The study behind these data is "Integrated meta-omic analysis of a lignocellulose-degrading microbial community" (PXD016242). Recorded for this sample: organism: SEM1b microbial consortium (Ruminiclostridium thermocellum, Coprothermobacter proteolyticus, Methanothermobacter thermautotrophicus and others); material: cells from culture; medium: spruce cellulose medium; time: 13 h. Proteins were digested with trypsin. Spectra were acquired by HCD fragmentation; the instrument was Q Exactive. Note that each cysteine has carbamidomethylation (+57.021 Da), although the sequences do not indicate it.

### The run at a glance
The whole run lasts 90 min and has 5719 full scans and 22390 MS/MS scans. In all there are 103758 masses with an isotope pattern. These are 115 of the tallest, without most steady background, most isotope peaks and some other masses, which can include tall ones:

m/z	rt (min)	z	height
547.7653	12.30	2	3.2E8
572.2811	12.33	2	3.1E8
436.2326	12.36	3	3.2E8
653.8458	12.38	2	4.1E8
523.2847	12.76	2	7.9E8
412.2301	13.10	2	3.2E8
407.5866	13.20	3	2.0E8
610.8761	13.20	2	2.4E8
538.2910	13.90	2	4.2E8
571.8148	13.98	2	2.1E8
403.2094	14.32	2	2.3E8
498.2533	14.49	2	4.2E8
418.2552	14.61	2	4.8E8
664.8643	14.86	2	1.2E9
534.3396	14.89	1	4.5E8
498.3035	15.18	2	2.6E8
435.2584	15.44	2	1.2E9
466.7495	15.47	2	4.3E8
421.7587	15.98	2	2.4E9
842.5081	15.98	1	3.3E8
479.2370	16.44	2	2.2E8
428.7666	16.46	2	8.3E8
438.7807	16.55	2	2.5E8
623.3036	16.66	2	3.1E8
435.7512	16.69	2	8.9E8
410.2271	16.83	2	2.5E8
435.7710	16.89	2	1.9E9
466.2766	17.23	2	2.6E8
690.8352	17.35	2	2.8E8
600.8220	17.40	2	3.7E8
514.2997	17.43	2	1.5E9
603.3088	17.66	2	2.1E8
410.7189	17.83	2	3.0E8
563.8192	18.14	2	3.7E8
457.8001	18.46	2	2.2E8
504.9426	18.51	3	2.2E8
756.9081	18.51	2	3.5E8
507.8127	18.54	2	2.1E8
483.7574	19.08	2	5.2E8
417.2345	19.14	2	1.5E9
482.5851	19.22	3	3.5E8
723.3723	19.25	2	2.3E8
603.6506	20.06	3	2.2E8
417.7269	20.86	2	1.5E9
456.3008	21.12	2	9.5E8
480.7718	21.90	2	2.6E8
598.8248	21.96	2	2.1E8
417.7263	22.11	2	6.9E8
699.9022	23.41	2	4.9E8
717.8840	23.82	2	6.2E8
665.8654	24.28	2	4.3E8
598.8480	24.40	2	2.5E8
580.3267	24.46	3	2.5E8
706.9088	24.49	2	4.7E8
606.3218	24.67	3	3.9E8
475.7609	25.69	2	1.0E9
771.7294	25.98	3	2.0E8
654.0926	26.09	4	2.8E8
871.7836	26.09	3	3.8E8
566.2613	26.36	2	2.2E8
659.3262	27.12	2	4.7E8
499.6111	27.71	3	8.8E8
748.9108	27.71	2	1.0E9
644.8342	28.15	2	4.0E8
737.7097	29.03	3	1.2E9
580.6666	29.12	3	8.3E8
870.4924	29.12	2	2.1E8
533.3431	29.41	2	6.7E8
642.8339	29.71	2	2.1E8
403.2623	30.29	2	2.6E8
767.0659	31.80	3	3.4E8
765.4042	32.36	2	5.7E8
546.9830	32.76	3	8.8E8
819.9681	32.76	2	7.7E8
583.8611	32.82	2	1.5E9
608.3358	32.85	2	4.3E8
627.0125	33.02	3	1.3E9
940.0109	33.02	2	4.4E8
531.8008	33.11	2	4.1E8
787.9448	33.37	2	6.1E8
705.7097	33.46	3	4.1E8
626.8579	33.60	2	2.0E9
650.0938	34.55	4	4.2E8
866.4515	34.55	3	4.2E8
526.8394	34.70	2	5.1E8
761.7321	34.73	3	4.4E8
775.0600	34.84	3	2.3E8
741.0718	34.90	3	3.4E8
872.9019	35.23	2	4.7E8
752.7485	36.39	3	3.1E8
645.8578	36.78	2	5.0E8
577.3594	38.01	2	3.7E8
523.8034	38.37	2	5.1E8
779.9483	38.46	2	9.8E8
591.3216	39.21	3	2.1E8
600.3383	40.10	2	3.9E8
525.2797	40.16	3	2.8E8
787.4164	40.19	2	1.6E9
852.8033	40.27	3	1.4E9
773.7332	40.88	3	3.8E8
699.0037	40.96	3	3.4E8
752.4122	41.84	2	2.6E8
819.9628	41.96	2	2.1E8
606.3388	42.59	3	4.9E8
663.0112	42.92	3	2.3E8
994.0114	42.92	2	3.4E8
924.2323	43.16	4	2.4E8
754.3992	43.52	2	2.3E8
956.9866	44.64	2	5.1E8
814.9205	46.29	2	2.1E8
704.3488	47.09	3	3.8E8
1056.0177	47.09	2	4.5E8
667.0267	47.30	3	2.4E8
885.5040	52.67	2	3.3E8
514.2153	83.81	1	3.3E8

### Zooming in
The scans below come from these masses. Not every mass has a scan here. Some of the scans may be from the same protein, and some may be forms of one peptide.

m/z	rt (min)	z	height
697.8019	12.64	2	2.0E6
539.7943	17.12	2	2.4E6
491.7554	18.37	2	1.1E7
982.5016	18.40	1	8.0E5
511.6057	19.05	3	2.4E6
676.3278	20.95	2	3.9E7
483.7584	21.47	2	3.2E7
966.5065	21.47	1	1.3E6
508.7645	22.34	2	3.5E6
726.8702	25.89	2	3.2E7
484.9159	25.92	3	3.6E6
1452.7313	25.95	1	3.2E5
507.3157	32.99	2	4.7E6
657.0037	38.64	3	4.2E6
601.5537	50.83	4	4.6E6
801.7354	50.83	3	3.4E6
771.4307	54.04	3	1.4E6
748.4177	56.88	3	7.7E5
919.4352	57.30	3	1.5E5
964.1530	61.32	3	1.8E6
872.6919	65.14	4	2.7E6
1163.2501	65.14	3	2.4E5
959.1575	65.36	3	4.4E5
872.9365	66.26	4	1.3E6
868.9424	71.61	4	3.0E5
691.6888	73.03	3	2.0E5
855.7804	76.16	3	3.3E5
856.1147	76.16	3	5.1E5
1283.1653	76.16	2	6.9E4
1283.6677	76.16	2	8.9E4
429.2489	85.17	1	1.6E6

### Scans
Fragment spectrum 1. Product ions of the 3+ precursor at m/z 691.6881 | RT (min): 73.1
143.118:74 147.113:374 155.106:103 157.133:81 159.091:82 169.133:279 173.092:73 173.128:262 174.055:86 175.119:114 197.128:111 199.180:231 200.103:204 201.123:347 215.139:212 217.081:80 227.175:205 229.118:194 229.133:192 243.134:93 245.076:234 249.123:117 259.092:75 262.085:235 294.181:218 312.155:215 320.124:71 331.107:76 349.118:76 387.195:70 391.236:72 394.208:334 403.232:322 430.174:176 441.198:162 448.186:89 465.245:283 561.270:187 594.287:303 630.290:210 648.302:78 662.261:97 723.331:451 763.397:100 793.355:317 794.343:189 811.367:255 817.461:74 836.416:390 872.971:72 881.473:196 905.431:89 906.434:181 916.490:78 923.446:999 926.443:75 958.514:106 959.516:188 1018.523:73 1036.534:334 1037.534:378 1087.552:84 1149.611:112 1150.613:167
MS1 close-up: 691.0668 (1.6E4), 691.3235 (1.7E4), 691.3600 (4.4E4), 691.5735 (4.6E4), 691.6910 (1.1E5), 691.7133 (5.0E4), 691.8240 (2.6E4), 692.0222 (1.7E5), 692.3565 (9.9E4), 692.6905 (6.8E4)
Interpretation: no confident match

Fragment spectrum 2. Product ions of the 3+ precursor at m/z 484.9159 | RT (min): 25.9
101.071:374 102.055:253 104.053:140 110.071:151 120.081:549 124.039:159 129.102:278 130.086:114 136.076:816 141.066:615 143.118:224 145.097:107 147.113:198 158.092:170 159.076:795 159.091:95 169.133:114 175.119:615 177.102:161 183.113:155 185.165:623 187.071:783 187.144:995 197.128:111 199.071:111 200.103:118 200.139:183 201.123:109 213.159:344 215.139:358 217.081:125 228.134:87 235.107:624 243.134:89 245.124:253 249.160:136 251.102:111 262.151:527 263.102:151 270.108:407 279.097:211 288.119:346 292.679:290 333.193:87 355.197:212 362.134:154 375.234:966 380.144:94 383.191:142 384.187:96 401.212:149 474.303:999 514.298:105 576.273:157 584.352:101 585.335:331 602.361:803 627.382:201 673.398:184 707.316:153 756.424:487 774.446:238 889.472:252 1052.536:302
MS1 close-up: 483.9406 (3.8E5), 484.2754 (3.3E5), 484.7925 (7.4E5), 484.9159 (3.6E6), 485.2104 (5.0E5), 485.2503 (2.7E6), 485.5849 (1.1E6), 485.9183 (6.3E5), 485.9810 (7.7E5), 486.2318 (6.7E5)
Interpretation: GETIYDTAQVLSR (0.99)
Protein: Ornithine carbamoyltransferase (Cthe_1869, A3DGL1, Acetivibrio thermocellus)
Matched peaks:
101.071	imm. Q
102.055	imm. E
136.076	imm. Y
158.092	y1-NH3
159.076	a2
175.119	y1
183.113	internal-LS-H2O
185.165	internal-VL-CO
187.071	b2
187.144	internal-TI-CO
197.128	internal-TI-H2O
199.071	internal-DT-H2O
200.103	internal-AQ
200.139	internal-QV-CO
201.123	internal-LS
213.159	internal-VL
215.139	internal-TI
217.081	internal-DT
228.134	internal-QV
245.124	y2-NH3
251.102	internal-YD-CO
262.151	y2
270.108	b3-H2O
279.097	internal-YD
288.119	b3
292.679	y5-H2O++
362.134	internal-YDT-H2O
375.234	y3
380.144	internal-YDT
383.191	b4-H2O
474.303	y4
584.352	y5-H2O
585.335	y5-NH3
602.361	y5
673.398	y6
774.446	y7
889.472	y8
1052.536	y9

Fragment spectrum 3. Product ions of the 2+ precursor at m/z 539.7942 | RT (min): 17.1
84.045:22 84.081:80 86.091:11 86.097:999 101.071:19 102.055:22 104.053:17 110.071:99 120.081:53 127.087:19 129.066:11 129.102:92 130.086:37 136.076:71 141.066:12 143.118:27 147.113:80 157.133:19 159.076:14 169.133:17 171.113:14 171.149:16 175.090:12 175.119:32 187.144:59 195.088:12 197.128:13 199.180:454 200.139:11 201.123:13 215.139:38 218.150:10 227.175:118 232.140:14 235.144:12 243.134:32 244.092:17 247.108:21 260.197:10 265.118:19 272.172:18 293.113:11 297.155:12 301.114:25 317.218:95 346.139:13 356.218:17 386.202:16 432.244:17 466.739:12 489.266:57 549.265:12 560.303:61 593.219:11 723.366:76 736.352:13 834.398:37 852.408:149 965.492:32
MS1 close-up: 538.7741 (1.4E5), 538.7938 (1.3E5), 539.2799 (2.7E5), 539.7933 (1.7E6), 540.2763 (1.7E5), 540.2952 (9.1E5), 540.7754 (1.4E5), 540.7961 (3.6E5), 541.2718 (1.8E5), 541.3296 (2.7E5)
Interpretation: IIEYAGDGIK (0.99)
Protein: Aconitate hydratase (Cthe_3158, A3DK74, Acetivibrio thermocellus)
Matched peaks:
84.045	imm. E-H2O
84.081	imm. K-NH3
86.097	imm. L/I
101.071	internal-AG-CO
102.055	imm. E
129.066	internal-AG
129.102	y1-H2O
130.086	y1-NH3
136.076	imm. Y
143.118	internal-GI-CO
147.113	y1
171.113	internal-GI
199.180	a2
215.139	internal-IE-CO
227.175	b2
243.134	internal-IE
244.092	internal-AGD
260.197	y2
265.118	internal-EY-CO
293.113	internal-EY
301.114	internal-AGDG
317.218	y3
356.218	b3
432.244	y4
489.266	y5
560.303	y6
723.366	y7
834.398	y8-H2O
852.408	y8
965.492	y9

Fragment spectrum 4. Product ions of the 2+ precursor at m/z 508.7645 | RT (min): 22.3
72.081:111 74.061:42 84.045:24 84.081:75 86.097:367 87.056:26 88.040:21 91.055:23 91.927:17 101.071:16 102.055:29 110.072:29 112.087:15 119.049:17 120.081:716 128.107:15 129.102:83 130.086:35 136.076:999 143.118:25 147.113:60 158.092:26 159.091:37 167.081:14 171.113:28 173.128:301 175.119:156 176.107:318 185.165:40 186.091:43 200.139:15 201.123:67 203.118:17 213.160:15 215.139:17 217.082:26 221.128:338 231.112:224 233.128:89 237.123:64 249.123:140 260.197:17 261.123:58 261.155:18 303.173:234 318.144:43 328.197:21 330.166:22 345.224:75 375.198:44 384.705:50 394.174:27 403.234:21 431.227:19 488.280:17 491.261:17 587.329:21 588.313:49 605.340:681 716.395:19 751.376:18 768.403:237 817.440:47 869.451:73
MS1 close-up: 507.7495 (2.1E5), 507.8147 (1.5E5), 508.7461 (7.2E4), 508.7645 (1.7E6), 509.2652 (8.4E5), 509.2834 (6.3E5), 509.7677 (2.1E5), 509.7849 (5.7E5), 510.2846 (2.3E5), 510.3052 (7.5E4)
Interpretation: FTYPYGIR (0.99)
Protein: 2-hydroxyglutaryl-CoA dehydratase D-component (Cthe_3103, A3DK19, Acetivibrio thermocellus)
Matched peaks:
74.061	imm. T
86.097	imm. L/I
112.087	imm. R-NH3
120.081	imm. F
136.076	imm. Y
143.118	internal-GI-CO
158.092	y1-NH3
171.113	internal-GI
175.119	y1
221.128	a2
231.112	b2-H2O
233.128	internal-YP-CO
249.123	b2
261.123	internal-YP
303.173	y5++
318.144	internal-PYG
328.197	y3-NH3
345.224	y3
384.705	y6++
394.174	b3-H2O
431.227	internal-PYGI
491.261	y4-NH3
588.313	y5-NH3
605.340	y5
751.376	y6-NH3
768.403	y6
869.451	y7

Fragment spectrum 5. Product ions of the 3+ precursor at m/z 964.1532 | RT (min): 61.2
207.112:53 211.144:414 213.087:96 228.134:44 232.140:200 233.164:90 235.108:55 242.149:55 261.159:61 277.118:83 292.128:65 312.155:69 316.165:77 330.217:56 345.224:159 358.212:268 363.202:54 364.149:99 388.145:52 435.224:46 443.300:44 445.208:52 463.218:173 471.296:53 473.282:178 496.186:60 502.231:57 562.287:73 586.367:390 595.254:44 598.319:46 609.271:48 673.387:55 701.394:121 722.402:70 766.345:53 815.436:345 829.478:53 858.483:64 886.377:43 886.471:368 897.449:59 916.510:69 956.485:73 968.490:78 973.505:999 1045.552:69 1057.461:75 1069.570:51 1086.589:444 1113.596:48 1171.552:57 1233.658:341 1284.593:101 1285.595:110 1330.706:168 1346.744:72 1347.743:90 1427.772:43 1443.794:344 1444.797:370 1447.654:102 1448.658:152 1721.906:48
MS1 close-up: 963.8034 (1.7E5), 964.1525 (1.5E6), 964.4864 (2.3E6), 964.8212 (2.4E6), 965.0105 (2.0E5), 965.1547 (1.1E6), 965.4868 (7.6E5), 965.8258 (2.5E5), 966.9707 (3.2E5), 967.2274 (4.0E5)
Interpretation: VSFEVGM(+15.99)YQLGGYPLFLSANDIQLGR (0.99)
Protein: Ornithine carbamoyltransferase (Cthe_1869, A3DGL1, Acetivibrio thermocellus)
Matched peaks:
207.112	internal-SF-CO
211.144	internal-PL
228.134	internal-LGG
232.140	y2
233.164	internal-LF-CO
235.108	internal-SF
242.149	internal-QL
261.159	internal-LF
277.118	internal-FE
292.128	internal-YQ
316.165	b3-H2O
345.224	y3
358.212	internal-PLF
364.149	internal-SFE
388.145	internal-SAND
435.224	y8-NH3++
445.208	b4-H2O
463.218	b4
471.296	internal-PLFL
473.282	y4
496.186	internal-GM(+15.99)YQ
562.287	b5
586.367	y5
701.394	y6
722.402	y13++
766.345	b7
815.436	y7
886.471	y8
956.485	y9-NH3
973.505	y9
1057.461	b9
1069.570	y10-NH3
1086.589	y10
1233.658	y11
1284.593	b12
1285.595	b12 isotope
1346.744	y12
1347.743	y12 isotope
1443.794	y13
1444.797	y13 isotope
1447.654	b13
1448.658	b13 isotope

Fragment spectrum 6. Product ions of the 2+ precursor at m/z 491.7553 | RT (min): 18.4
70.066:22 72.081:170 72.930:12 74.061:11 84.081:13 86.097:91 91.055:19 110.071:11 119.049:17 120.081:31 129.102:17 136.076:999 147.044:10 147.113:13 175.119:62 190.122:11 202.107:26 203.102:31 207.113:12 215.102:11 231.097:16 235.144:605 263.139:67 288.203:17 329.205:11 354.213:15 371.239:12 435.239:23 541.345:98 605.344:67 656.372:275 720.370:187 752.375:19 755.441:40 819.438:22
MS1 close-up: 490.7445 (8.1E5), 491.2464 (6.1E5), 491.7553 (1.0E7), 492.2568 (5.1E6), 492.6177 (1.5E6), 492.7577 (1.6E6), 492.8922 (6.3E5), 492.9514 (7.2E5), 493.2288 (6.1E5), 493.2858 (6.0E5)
Interpretation: YVDGIM(+15.99)IR (0.99)
Protein: Ornithine carbamoyltransferase (Cthe_1869, A3DGL1, Acetivibrio thermocellus)
Matched peaks:
72.081	imm. V
86.097	imm. L/I
136.076	imm. Y
175.119	y1
215.102	internal-VD
235.144	a2
263.139	b2
288.203	y2
371.239	y3-CH4SO
435.239	y3
541.345	y5-CH4SO
605.344	y5
656.372	y6-CH4SO
720.370	y6
755.441	y7-CH4SO
819.438	y7

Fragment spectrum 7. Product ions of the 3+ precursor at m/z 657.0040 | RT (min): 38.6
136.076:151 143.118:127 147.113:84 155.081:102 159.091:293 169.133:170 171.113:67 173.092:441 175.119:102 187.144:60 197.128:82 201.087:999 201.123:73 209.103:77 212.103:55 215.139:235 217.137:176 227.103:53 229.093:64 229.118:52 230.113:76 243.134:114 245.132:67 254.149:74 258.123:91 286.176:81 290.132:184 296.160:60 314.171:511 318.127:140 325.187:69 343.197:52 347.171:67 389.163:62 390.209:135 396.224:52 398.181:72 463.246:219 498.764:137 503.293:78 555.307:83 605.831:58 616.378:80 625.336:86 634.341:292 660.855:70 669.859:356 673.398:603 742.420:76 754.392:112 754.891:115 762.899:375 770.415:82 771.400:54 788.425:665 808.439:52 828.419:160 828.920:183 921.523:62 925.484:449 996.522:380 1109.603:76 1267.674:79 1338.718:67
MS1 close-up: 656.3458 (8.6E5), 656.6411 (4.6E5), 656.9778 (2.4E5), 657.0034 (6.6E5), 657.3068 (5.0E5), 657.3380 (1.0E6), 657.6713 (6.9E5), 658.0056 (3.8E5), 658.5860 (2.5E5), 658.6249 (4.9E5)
Interpretation: unassigned

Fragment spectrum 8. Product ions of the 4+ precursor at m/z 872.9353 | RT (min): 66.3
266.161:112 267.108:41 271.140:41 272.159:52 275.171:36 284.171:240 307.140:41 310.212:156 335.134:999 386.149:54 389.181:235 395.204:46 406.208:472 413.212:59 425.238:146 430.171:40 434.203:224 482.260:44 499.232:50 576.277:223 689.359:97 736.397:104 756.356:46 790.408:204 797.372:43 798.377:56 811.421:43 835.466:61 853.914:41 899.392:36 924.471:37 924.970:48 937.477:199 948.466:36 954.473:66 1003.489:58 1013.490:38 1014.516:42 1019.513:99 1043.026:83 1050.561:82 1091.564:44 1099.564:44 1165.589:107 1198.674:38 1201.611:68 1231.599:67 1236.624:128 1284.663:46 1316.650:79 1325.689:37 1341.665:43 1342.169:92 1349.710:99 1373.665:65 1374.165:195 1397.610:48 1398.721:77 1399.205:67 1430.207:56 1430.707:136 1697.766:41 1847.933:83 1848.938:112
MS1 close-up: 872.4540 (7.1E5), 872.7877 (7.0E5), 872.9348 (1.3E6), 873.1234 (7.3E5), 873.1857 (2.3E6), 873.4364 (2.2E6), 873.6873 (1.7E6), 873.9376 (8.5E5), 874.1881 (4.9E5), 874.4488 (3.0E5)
Interpretation: YGNVPVIN(+0.98)GLTDLM(+15.99)HPCQILADLFTIYEHK (0.50); alternatively YGNVPVINGLTDLM(+15.99)HPCQ(+0.98)ILADLFTIYEHK (0.30); alternatively other (0.20)
Too few site-determining ions to place the modification firmly.
Protein: Ornithine carbamoyltransferase (Cthe_1869, A3DGL1, Acetivibrio thermocellus)
Matched peaks (first sequence):
266.161	y2-H2O
267.108	internal-EH
271.140	internal-GNV
272.159	internal-GLT
284.171	y2
307.140	a3
310.212	internal-PVI
335.134	b3
386.149	internal-PCQ
395.204	y3-H2O
406.208	a4
413.212	y3
425.238	internal-PVIN(+0.98)
430.171	internal-YEH
434.203	b4
482.260	internal-PVIN(+0.98)G
499.232	internal-PCQI
576.277	y4
689.359	y5
790.408	y6
924.471	y15++
924.970	y15++ isotope
937.477	y7
1050.561	y8
1165.589	y9
1236.624	y10
1341.665	y23-CH4SO++
1342.169	y23-CH4SO++ isotope
1349.710	y11
1373.665	y23++
1374.165	y23++ isotope
1430.207	y24++
1430.707	y24++ isotope
1847.933	y15
1848.938	y15 isotope

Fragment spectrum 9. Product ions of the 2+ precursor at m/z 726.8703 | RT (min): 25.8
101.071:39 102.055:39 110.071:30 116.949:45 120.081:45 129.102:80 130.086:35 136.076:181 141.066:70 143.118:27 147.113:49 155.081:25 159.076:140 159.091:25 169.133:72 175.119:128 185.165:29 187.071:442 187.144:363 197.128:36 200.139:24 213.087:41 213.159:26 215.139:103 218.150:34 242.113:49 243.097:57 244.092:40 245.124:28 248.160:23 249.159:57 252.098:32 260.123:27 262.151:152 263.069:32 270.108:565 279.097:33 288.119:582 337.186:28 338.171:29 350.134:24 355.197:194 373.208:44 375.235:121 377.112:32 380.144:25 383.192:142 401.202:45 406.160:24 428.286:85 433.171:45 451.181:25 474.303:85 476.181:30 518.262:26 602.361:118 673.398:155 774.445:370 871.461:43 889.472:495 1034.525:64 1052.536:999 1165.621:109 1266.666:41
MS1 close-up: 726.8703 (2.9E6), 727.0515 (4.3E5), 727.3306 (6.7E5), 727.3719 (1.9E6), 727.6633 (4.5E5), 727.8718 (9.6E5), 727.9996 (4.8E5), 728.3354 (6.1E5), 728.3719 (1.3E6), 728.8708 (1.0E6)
The same neutral mass as scan 2, in a different charge state and at about the same time. Recurring here: that scan's y2, y3, y4, y5, y6, y7, y8 and y9.
Interpretation: GETIYDTAQVLSR (0.99)
Protein: Ornithine carbamoyltransferase (Cthe_1869, A3DGL1, Acetivibrio thermocellus)
Matched peaks:
101.071	imm. Q
102.055	imm. E
136.076	imm. Y
159.076	a2
175.119	y1
185.165	internal-VL-CO
187.071	b2
187.144	internal-TI-CO
197.128	internal-TI-H2O
213.159	internal-VL
215.139	internal-TI
245.124	y2-NH3
260.123	a3
262.151	y2
270.108	b3-H2O
279.097	internal-YD
288.119	b3
373.208	a4
375.235	y3
380.144	internal-YDT
383.192	b4-H2O
401.202	b4
451.181	internal-YDTA
474.303	y4
518.262	y9-NH3++
602.361	y5
673.398	y6
774.445	y7
871.461	y8-H2O
889.472	y8
1034.525	y9-H2O
1052.536	y9
1165.621	y10
1266.666	y11

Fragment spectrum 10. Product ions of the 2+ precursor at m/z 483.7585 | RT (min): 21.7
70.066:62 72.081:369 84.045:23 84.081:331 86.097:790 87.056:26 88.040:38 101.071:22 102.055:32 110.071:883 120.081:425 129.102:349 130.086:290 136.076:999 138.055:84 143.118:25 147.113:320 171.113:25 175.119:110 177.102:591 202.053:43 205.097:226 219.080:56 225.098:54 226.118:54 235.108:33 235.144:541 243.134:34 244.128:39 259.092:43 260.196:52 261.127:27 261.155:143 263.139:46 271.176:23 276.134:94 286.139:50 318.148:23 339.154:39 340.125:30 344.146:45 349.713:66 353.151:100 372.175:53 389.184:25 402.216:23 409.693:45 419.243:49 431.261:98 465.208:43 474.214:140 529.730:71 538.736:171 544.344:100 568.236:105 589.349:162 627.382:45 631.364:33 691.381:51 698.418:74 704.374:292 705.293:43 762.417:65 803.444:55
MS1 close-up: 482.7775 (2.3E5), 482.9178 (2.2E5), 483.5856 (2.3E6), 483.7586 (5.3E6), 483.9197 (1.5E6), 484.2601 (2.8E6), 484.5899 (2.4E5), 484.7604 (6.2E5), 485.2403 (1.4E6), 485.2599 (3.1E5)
Against scan 6, the neutral mass is about 15.99 Da lighter. Recurring here: that scan's b2 and y1. Moved by the same mass: that scan's y3 to 419.243, y5 to 589.349, y6 to 704.374, y7 to 803.444.
Interpretation: YVDGIMIR (0.99)
Protein: Ornithine carbamoyltransferase (Cthe_1869, A3DGL1, Acetivibrio thermocellus)
Matched peaks:
72.081	imm. V
86.097	imm. L/I
88.040	imm. D
136.076	imm. Y
175.119	y1
235.144	a2
263.139	b2
271.176	y2-NH3
286.139	internal-DGI
402.216	y3-NH3
419.243	y3
589.349	y5
704.374	y6
803.444	y7

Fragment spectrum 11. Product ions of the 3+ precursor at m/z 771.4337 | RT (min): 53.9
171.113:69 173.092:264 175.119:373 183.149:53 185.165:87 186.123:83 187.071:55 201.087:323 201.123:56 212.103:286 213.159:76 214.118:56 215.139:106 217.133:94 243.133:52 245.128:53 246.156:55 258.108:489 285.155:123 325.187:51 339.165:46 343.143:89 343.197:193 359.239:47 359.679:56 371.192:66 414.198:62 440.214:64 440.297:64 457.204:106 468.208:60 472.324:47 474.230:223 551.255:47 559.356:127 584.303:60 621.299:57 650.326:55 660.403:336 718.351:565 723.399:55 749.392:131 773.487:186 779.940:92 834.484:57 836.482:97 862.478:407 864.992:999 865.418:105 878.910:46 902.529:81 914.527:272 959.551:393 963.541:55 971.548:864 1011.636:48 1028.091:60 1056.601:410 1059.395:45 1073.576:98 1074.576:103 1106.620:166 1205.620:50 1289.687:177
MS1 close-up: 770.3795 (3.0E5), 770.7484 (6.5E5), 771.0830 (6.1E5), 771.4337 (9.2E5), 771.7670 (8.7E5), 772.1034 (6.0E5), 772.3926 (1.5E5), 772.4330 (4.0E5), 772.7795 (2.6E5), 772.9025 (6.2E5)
Interpretation: AEGINVGLLRPITLFPFPSDR (0.99)
Protein: Ketoisovalerate oxidoreductase subunit VorB (vorB, O26800, Methanothermobacter thermautotrophicus)
Matched peaks:
171.113	internal-GI
173.092	a2
175.119	y1
186.123	internal-NV-CO
187.071	internal-EG
201.087	b2
214.118	internal-NV
215.139	internal-IT
217.133	internal-FP-CO
245.128	internal-FP
258.108	b3
285.155	internal-GIN
343.197	a4
359.679	y6++
371.192	b4
414.198	internal-EGIN
440.297	internal-GLLR
457.204	y4-NH3
468.208	b5-NH3
474.230	y4
584.303	b6
621.299	y5
718.351	y6
723.399	y12++
779.940	y13++
836.482	y14++
864.992	y15++
865.418	y7
914.527	y16++
959.551	b18-H2O++
971.548	y17++
1028.091	y18++
1056.601	y19++
1289.687	y11

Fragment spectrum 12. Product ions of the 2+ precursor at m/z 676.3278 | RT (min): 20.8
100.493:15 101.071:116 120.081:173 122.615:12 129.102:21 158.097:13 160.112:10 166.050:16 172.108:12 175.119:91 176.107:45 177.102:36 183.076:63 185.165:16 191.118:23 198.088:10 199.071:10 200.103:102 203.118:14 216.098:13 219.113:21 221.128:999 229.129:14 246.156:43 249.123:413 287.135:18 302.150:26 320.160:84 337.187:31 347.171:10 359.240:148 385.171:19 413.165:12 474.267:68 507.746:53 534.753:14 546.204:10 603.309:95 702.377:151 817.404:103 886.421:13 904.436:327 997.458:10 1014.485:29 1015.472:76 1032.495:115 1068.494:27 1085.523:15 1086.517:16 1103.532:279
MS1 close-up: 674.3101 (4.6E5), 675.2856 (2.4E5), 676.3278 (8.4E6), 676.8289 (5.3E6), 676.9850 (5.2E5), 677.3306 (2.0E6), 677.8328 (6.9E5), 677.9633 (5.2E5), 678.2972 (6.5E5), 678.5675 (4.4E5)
Interpretation: TFAQSDVEDLAR (0.99)
Protein: Ornithine carbamoyltransferase (Cthe_1869, A3DGL1, Acetivibrio thermocellus)
Matched peaks:
101.071	imm. Q
120.081	imm. F
172.108	internal-AQ-CO
175.119	y1
191.118	internal-FA-CO
198.088	internal-QS-H2O
200.103	internal-AQ
216.098	internal-QS
219.113	internal-FA
221.128	a2
229.129	y2-NH3
246.156	y2
249.123	b2
287.135	internal-AQS
302.150	b3-H2O
320.160	b3
347.171	internal-FAQ
359.240	y3
474.267	y4
507.746	y9-H2O++
603.309	y5
702.377	y6
817.404	y7
886.421	y8-H2O
904.436	y8
1014.485	y9-H2O
1015.472	y9-NH3
1032.495	y9
1085.523	y10-H2O
1086.517	y10-H2O isotope
1103.532	y10

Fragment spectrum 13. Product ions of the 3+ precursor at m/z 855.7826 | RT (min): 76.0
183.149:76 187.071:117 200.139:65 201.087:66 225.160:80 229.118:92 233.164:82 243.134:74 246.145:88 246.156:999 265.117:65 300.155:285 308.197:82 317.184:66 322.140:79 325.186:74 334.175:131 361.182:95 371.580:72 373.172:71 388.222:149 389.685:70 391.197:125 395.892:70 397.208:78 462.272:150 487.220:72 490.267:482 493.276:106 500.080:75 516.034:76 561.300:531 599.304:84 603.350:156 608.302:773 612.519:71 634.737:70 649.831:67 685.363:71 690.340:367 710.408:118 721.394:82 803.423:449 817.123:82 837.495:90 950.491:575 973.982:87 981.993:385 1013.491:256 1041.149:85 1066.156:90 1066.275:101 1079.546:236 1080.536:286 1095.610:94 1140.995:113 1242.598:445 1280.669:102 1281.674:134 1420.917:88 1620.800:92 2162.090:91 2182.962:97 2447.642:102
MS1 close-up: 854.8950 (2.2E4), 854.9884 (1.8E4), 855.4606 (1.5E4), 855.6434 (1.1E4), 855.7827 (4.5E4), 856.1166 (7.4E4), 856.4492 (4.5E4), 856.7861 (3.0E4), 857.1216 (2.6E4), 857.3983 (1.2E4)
Interpretation: IGYIGVPPINADIYEFIESLDAR (0.99)
Protein: 2-hydroxyglutaryl-CoA dehydratase D-component (Cthe_3103, A3DK19, Acetivibrio thermocellus)
Matched peaks:
187.071	internal-AD
229.118	internal-DI
243.134	internal-IE
246.156	y2
300.155	internal-ADI
308.197	internal-PPI
325.186	internal-PIN
334.175	b3
361.182	y3
391.197	internal-GYIG
493.276	internal-PPINA
561.300	y5
603.350	b6
608.302	internal-PPINAD
690.340	y6
803.423	y7
950.491	y8
981.993	y17++
1095.610	b11
1242.598	y10

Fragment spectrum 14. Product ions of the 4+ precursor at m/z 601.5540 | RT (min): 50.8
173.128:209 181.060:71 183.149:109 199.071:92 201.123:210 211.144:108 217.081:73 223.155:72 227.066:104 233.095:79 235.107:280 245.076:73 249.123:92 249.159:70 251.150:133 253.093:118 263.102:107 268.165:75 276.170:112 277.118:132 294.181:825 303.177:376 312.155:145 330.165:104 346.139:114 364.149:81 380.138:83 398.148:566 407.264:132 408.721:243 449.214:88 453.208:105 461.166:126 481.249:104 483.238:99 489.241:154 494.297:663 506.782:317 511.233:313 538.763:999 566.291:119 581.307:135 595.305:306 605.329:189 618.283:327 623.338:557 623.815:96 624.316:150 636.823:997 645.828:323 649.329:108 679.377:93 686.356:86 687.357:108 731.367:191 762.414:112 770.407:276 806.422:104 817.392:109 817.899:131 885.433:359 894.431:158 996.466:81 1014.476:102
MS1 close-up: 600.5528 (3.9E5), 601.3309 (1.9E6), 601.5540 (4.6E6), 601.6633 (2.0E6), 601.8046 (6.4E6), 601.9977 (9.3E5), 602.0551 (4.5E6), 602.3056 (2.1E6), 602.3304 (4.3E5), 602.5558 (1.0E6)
Interpretation: MEHLISLHDLTVEDFESIFK (0.99)
Protein: Ornithine carbamoyltransferase (Cthe_1869, A3DGL1, Acetivibrio thermocellus)
Matched peaks:
173.128	internal-IS-CO
199.071	internal-ES-H2O
201.123	internal-IS
217.081	internal-ES
223.155	internal-HL-CO
227.066	internal-ED-H2O
233.095	a2
235.107	internal-DF-CO
245.076	internal-ED
249.123	internal-FE-CO
251.150	internal-HL
253.093	internal-HD
263.102	internal-DF
276.170	y2-H2O
277.118	internal-FE
294.181	y2
312.155	internal-DLT-H2O
330.165	internal-DLT
346.139	internal-FES-H2O
364.149	internal-FES
380.138	b3-H2O
398.148	b3
407.264	y3
453.208	internal-SLHD
481.249	b8++
483.238	a4
494.297	y4
511.233	b4
538.763	b9++
595.305	b10++
605.329	y5-H2O
623.338	y5
624.316	b5
636.823	b11-H2O++
645.828	b11++
686.356	b12-H2O++
770.407	y6
806.422	b7-H2O
817.392	b14++
817.899	b14++ isotope
885.433	y7
996.466	y8-H2O
1014.476	y8

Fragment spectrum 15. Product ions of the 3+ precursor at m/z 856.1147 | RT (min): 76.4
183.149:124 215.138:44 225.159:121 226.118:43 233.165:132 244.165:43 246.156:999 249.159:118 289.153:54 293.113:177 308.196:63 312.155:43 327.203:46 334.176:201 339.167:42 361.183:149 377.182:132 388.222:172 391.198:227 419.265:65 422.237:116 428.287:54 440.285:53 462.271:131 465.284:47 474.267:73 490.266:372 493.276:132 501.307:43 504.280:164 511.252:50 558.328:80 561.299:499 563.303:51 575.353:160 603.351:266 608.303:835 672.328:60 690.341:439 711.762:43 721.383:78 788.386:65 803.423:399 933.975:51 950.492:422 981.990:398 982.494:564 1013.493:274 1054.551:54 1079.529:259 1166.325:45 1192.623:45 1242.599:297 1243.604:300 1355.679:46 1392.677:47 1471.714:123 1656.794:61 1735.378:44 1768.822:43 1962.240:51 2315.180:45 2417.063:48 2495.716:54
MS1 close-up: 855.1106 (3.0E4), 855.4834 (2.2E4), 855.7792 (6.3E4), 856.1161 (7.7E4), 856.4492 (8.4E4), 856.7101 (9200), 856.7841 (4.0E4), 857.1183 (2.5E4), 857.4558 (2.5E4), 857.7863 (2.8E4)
Interpretation: IGYIGVPPINADIYEFIESLDAR as its M+1 isotope (0.98)
Protein: 2-hydroxyglutaryl-CoA dehydratase D-component (Cthe_3103, A3DK19, Acetivibrio thermocellus)
Matched peaks:
246.156	y2
293.113	internal-YE
308.196	internal-PPI
334.176	b3
361.183	y3
391.198	internal-GYIG
422.237	internal-PPIN
474.267	y4
493.276	internal-PPINA
504.280	b5
511.252	internal-PINAD
561.299	y5
575.353	a6
603.351	b6
608.303	internal-PPINAD
672.328	y6-H2O
690.341	y6
803.423	y7
950.492	y8
981.990	y17++
982.494	y17++ isotope
1079.529	y9
1192.623	b12-H2O
1242.599	y10
1243.604	y10 isotope
1355.679	y11

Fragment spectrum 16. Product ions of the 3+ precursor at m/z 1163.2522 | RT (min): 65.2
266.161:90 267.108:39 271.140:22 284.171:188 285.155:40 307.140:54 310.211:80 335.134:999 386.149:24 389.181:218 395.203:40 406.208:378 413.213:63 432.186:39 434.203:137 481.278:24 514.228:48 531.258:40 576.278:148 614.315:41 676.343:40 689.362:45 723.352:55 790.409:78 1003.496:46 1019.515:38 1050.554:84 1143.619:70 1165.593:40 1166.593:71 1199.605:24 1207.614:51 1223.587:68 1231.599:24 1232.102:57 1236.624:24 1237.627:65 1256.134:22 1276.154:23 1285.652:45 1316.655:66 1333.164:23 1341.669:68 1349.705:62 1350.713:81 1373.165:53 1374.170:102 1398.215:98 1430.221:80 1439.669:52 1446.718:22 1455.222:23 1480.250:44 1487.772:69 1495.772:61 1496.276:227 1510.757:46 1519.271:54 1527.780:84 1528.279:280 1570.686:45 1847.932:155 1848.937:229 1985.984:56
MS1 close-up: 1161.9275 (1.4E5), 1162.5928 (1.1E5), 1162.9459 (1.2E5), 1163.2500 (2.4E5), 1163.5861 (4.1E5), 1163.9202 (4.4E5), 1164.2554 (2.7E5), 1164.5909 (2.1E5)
Interpretation: YGNVPVINGLTDLM(+15.99)HPCQILADLFTIYEHK (0.99)
Protein: Ornithine carbamoyltransferase (Cthe_1869, A3DGL1, Acetivibrio thermocellus)
Matched peaks:
266.161	y2-H2O
267.108	internal-EH
271.140	internal-GNV
284.171	y2
285.155	internal-ING
307.140	a3
310.211	internal-PVI
335.134	b3
386.149	internal-PCQ
395.203	y3-H2O
406.208	a4
413.213	y3
434.203	b4
481.278	internal-PVING
514.228	b5-NH3
531.258	b5
576.278	y4
689.362	y5
790.409	y6
1050.554	y8
1165.593	y9
1236.624	y10
1349.705	y11
1350.713	y11 isotope
1373.165	y23++
1495.772	y26-CH4SO++
1519.271	y26-NH3++
1527.780	y26++
1528.279	y26++ isotope
1847.932	y15
1848.937	y15 isotope

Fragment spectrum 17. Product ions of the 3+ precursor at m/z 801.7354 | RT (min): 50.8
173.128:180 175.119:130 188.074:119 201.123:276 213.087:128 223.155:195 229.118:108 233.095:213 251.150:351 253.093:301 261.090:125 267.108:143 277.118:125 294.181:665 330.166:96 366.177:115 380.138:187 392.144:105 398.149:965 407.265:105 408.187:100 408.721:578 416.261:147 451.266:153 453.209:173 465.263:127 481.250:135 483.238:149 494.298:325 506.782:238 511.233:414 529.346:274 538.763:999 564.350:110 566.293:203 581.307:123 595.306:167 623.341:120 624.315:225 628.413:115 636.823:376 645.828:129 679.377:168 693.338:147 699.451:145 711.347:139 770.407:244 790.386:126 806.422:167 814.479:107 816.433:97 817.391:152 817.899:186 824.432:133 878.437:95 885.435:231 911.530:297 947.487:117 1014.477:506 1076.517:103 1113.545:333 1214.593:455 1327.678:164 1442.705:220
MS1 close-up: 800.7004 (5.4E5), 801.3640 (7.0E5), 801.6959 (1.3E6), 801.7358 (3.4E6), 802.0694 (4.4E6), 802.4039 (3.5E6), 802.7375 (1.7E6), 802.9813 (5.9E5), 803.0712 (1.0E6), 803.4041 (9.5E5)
Same neutral mass as scan 14, in a different charge state and at about the same time. Shared peaks include that scan's b14++, y2, y3, y4, y5, y6, y7 and y8.
Interpretation: MEHLISLHDLTVEDFESIFK (0.99)
Protein: Ornithine carbamoyltransferase (Cthe_1869, A3DGL1, Acetivibrio thermocellus)
Matched peaks:
173.128	internal-IS-CO
201.123	internal-IS
223.155	internal-HL-CO
229.118	internal-DL
233.095	a2
251.150	internal-HL
253.093	internal-HD
261.090	b2
267.108	internal-EH
277.118	internal-FE
294.181	y2
330.166	internal-DLT
366.177	internal-LHD
380.138	b3-H2O
392.144	internal-EDF
398.149	b3
407.265	y3
451.266	internal-HLIS
453.209	internal-SLHD
481.250	b8++
483.238	a4
494.298	y4
511.233	b4
538.763	b9++
595.306	b10++
623.341	y5
624.315	b5
636.823	b11-H2O++
645.828	b11++
693.338	b6-H2O
711.347	b6
770.407	y6
790.386	y13++
806.422	b7-H2O
817.391	b14++
817.899	b14++ isotope
824.432	b7
885.435	y7
1014.477	y8
1076.517	b9
1113.545	y9
1214.593	y10
1327.678	y11
1442.705	y12

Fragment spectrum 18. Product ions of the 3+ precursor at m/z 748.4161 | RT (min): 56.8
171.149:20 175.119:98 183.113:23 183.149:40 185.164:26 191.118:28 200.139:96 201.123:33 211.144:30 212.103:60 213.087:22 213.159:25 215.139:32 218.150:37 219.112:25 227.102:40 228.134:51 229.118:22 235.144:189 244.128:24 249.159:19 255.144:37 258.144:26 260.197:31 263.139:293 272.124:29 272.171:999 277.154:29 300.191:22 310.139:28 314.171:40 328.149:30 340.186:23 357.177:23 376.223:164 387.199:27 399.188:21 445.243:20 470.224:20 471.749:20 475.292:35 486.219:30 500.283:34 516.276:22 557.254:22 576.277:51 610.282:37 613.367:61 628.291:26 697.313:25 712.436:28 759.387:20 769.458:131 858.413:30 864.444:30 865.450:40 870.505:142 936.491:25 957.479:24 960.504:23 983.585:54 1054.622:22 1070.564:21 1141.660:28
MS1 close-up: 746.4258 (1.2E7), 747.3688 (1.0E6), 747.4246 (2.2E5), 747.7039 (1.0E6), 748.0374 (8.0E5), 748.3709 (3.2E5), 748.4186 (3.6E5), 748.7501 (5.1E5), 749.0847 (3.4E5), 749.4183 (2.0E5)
Interpretation: VYLVSPETAAASAITGVLIDPR (0.99)
Protein: Aconitate hydratase (Cthe_3158, A3DK74, Acetivibrio thermocellus)
Matched peaks:
175.119	y1
185.164	internal-LV-CO
201.123	internal-ID-CO
213.087	internal-DP
213.159	internal-LV
215.139	internal-IT
227.102	internal-PE
229.118	internal-ID
235.144	a2
244.128	internal-TAA
249.159	internal-YL-CO
255.144	y2-NH3
258.144	internal-TGV
263.139	b2
272.171	y2
277.154	internal-YL
300.191	internal-LVS
310.139	internal-PET-H2O
328.149	internal-PET
376.223	b3
387.199	y3
399.188	internal-PETA
470.224	internal-PETAA
475.292	b4
500.283	y4
613.367	y5
712.436	y6
769.458	y7
870.505	y8
960.504	b9
983.585	y9
1054.622	y10
1141.660	y11

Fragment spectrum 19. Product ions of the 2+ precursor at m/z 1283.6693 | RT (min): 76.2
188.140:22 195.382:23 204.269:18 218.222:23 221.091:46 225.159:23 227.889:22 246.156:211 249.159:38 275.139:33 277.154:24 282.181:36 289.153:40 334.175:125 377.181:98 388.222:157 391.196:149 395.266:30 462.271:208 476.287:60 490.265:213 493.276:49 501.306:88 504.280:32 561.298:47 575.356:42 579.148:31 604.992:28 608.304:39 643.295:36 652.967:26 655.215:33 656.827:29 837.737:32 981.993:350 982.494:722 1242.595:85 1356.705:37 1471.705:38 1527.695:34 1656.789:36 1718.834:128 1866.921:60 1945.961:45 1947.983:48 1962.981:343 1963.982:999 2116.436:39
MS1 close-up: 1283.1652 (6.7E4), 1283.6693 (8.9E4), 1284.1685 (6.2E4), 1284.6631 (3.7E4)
Interpretation: IGYIGVPPINADIYEFIESLDAR as its M+1 isotope (0.65); alternatively IGYIGVPPIN(+0.98)ADIYEFIESLDAR (0.25)
Deamidation and a 13C precursor both add about 1 Da.
Protein: 2-hydroxyglutaryl-CoA dehydratase D-component (Cthe_3103, A3DK19, Acetivibrio thermocellus)
Matched peaks (first sequence):
246.156	y2
334.175	b3
391.196	internal-GYIG
476.287	a5
493.276	internal-PPINA
504.280	b5
561.298	y5
608.304	internal-PPINAD
981.993	y17++
982.494	y17++ isotope
1242.595	y10
1945.961	y17-NH3
1962.981	y17
1963.982	y17 isotope

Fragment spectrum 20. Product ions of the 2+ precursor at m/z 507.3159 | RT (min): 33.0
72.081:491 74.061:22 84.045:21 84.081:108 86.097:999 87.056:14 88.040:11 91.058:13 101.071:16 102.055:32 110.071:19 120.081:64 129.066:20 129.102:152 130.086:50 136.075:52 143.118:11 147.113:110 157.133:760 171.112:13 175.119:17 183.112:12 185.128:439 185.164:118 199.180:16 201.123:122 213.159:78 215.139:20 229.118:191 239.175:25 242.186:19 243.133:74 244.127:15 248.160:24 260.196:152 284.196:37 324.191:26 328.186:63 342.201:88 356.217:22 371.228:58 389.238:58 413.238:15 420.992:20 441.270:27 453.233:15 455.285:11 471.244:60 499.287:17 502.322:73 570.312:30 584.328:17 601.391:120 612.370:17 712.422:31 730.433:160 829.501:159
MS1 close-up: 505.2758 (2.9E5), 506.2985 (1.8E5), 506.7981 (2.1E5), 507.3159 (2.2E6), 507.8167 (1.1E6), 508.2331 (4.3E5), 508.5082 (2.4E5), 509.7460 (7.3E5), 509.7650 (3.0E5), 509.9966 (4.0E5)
Interpretation: ALVEVLELK (0.99)
Protein: 2-hydroxyglutaryl-CoA dehydratase D-component (Cthe_3103, A3DK19, Acetivibrio thermocellus)
Matched peaks:
72.081	imm. V
84.045	imm. E-H2O
84.081	imm. K-NH3
86.097	imm. L/I
102.055	imm. E
129.102	y1-H2O
130.086	y1-NH3
147.113	y1
157.133	a2
185.128	b2
185.164	internal-LV-CO
201.123	internal-VE-CO
213.159	internal-LV
215.139	internal-LE-CO
229.118	internal-VE
242.186	y2-H2O
243.133	internal-LE
260.196	y2
284.196	b3
324.191	internal-LVE-H2O
328.186	internal-VEV
342.201	internal-LVE
356.217	internal-LEL
371.228	y3-H2O
389.238	y3
413.238	b4
441.270	internal-LVEV
455.285	internal-VLEL
471.244	internal-EVLE
502.322	y4
601.391	y5
712.422	y6-H2O
730.433	y6
829.501	y7

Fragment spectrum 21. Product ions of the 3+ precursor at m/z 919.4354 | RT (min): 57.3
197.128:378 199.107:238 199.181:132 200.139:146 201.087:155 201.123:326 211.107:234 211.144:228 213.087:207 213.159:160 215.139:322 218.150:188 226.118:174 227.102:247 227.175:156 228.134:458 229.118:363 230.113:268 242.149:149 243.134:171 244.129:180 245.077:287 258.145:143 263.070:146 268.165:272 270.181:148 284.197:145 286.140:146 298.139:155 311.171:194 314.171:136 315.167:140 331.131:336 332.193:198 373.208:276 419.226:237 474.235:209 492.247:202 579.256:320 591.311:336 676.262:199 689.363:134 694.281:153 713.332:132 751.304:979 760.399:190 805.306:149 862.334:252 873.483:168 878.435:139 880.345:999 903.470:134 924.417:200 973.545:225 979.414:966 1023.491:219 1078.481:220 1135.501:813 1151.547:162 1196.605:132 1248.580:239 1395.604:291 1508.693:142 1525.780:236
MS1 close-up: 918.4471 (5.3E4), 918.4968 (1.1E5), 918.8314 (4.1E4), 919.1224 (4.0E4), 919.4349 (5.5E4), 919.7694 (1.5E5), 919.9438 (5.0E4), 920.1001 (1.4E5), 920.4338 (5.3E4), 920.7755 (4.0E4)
Interpretation: GIYSAVADM(+15.99)GGIDELIGVVEGDCSNAK (0.90)
Protein: 2-hydroxyglutaryl-CoA dehydratase D-component (Cthe_3103, A3DK19, Acetivibrio thermocellus)
Matched peaks:
199.181	internal-LI-CO
200.139	y2-H2O
201.123	y2-NH3
215.139	internal-EL-CO
218.150	y2
227.175	internal-LI
228.134	internal-GGI
229.118	internal-ID
242.149	internal-AVA
243.134	internal-EL
245.077	internal-DE
258.145	internal-SAV
263.070	internal-DM(+15.99)
270.181	internal-IGV
284.197	internal-LIG
286.140	internal-VAD
315.167	y3-NH3
332.193	y3
419.226	y4
474.235	b5-H2O
492.247	b5
579.256	y5
591.311	b6
694.281	y6
751.304	y7
862.334	y8-H2O
880.345	y8
924.417	b9
979.414	y9
1078.481	y10
1135.501	y11
1151.547	b12
1248.580	y12
1395.604	b14
1508.693	b15

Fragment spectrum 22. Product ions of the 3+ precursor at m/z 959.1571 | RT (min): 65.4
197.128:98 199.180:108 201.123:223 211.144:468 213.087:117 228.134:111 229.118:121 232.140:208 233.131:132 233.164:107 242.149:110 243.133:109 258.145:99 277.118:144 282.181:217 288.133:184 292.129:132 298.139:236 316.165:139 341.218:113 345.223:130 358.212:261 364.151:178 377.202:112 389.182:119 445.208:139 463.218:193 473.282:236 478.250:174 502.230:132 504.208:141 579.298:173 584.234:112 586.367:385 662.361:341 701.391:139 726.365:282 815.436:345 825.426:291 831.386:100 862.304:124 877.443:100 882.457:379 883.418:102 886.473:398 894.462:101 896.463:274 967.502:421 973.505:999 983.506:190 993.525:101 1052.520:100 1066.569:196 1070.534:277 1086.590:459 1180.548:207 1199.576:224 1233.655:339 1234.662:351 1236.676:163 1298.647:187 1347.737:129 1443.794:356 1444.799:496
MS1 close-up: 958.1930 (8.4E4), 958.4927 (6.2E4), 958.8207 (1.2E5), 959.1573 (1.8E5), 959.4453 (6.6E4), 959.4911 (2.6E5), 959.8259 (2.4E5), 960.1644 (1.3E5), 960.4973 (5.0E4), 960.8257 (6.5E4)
Interpretation: VSFEVGMYQLGGYPLFLSANDIQLGR as its M+1 isotope (0.90)
Protein: Ornithine carbamoyltransferase (Cthe_1869, A3DGL1, Acetivibrio thermocellus)
Matched peaks:
228.134	internal-LGG
232.140	y2
316.165	b3-H2O
345.223	y3
358.212	internal-PLF
364.151	internal-SFE
445.208	b4-H2O
463.218	b4
473.282	y4
478.250	y9-H2O++
586.367	y5
701.391	y6
815.436	y7
886.473	y8
973.505	y9
1086.590	y10
1233.655	y11
1234.662	y11 isotope
1443.794	y13
1444.799	y13 isotope

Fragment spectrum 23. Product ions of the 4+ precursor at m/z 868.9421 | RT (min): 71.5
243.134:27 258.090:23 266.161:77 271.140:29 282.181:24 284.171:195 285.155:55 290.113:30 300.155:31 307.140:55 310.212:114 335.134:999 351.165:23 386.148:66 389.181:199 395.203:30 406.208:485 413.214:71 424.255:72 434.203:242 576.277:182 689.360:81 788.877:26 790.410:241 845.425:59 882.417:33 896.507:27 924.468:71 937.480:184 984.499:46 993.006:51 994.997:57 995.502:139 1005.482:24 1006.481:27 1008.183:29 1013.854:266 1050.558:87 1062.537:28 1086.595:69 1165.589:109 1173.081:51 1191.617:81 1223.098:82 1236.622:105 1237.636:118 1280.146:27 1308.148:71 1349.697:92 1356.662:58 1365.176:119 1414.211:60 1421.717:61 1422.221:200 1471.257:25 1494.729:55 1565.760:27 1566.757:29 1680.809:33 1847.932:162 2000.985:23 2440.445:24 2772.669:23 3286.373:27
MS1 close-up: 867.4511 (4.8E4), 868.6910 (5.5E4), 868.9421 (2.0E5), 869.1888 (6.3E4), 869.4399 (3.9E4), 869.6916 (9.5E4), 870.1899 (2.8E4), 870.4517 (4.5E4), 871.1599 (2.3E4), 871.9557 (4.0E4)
Interpretation: YGNVPVINGLTDLMHPCQILADLFTIYEHK as its M+1 isotope (0.99)
Protein: Ornithine carbamoyltransferase (Cthe_1869, A3DGL1, Acetivibrio thermocellus)
Matched peaks:
258.090	internal-PC
266.161	y2-H2O
271.140	internal-GNV
284.171	y2
285.155	internal-ING
300.155	internal-LAD
307.140	a3
310.212	internal-PVI
335.134	b3
386.148	internal-PCQ
395.203	y3-H2O
406.208	a4
413.214	y3
424.255	internal-PVIN
434.203	b4
576.277	y4
689.360	y5
790.410	y6
924.468	y15++
937.480	y7
993.006	y16++
1005.482	b18++
1050.558	y8
1165.589	y9
1223.098	y20++
1236.622	y10
1308.148	y22++
1349.697	y11
1356.662	y23-NH3++
1365.176	y23++
1421.717	y24++
1422.221	y24++ isotope
1471.257	y25++
1847.932	y15

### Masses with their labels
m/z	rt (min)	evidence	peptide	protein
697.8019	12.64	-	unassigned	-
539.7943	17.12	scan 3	IIEYAGDGIK	Aconitate hydratase (A3DK74)
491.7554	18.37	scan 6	YVDGIM(+15.99)IR	Ornithine carbamoyltransferase (A3DGL1)
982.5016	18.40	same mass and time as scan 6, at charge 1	YVDGIM(+15.99)IR	Ornithine carbamoyltransferase (A3DGL1)
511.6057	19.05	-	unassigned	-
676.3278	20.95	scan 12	TFAQSDVEDLAR	Ornithine carbamoyltransferase (A3DGL1)
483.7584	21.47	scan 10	YVDGIMIR	Ornithine carbamoyltransferase (A3DGL1)
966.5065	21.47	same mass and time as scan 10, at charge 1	YVDGIMIR	Ornithine carbamoyltransferase (A3DGL1)
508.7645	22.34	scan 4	FTYPYGIR	2-hydroxyglutaryl-CoA dehydratase D-component (A3DK19)
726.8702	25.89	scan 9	GETIYDTAQVLSR	Ornithine carbamoyltransferase (A3DGL1)
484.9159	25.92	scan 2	GETIYDTAQVLSR	Ornithine carbamoyltransferase (A3DGL1)
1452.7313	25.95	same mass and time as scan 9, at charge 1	GETIYDTAQVLSR	Ornithine carbamoyltransferase (A3DGL1)
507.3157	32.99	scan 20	ALVEVLELK	2-hydroxyglutaryl-CoA dehydratase D-component (A3DK19)
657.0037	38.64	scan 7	unassigned	-
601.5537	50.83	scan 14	MEHLISLHDLTVEDFESIFK	Ornithine carbamoyltransferase (A3DGL1)
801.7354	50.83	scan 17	MEHLISLHDLTVEDFESIFK	Ornithine carbamoyltransferase (A3DGL1)
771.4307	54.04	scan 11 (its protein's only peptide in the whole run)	AEGINVGLLRPITLFPFPSDR	vorB (rests on one peptide)
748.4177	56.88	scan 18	VYLVSPETAAASAITGVLIDPR	Aconitate hydratase (A3DK74)
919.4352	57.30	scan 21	GIYSAVADM(+15.99)GGIDELIGVVEGDCSNAK	2-hydroxyglutaryl-CoA dehydratase D-component (A3DK19)
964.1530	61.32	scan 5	VSFEVGM(+15.99)YQLGGYPLFLSANDIQLGR	Ornithine carbamoyltransferase (A3DGL1)
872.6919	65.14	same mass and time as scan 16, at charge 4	YGNVPVINGLTDLM(+15.99)HPCQILADLFTIYEHK	Ornithine carbamoyltransferase (A3DGL1)
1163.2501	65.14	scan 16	YGNVPVINGLTDLM(+15.99)HPCQILADLFTIYEHK	Ornithine carbamoyltransferase (A3DGL1)
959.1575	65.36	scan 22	VSFEVGMYQLGGYPLFLSANDIQLGR as its M+1 isotope	Ornithine carbamoyltransferase (A3DGL1)
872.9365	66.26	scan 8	YGNVPVIN(+0.98)GLTDLM(+15.99)HPCQILADLFTIYEHK (site uncertain)	Ornithine carbamoyltransferase (A3DGL1)
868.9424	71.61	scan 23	YGNVPVINGLTDLMHPCQILADLFTIYEHK as its M+1 isotope	Ornithine carbamoyltransferase (A3DGL1)
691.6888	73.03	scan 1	unassigned	-
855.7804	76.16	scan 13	IGYIGVPPINADIYEFIESLDAR	2-hydroxyglutaryl-CoA dehydratase D-component (A3DK19)
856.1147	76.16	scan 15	IGYIGVPPINADIYEFIESLDAR as its M+1 isotope	2-hydroxyglutaryl-CoA dehydratase D-component (A3DK19)
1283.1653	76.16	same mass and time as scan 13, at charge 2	IGYIGVPPINADIYEFIESLDAR	2-hydroxyglutaryl-CoA dehydratase D-component (A3DK19)
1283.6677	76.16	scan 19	IGYIGVPPINADIYEFIESLDAR as its M+1 isotope (uncertain)	2-hydroxyglutaryl-CoA dehydratase D-component (A3DK19)
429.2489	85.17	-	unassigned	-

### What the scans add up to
- Scans 2, 5, 6, 8, 9, 10, 12, 14, 16, 17, 22 and 23: 6 peptides of Ornithine carbamoyltransferase (Cthe_1869, A3DGL1, Acetivibrio thermocellus). These scans cover residues 1-20 and 56-144 of its 307 residues.
- Scans 3 and 18: 2 peptides of Aconitate hydratase (Cthe_3158, A3DK74, Acetivibrio thermocellus). These scans cover residues 191-200 and 392-413 of its 642 residues.
- Scans 4, 13, 15, 19, 20 and 21: 4 peptides of 2-hydroxyglutaryl-CoA dehydratase D-component (Cthe_3103, A3DK19, Acetivibrio thermocellus). These scans cover residues 57-92, 200-222 and 250-257 of its 328 residues.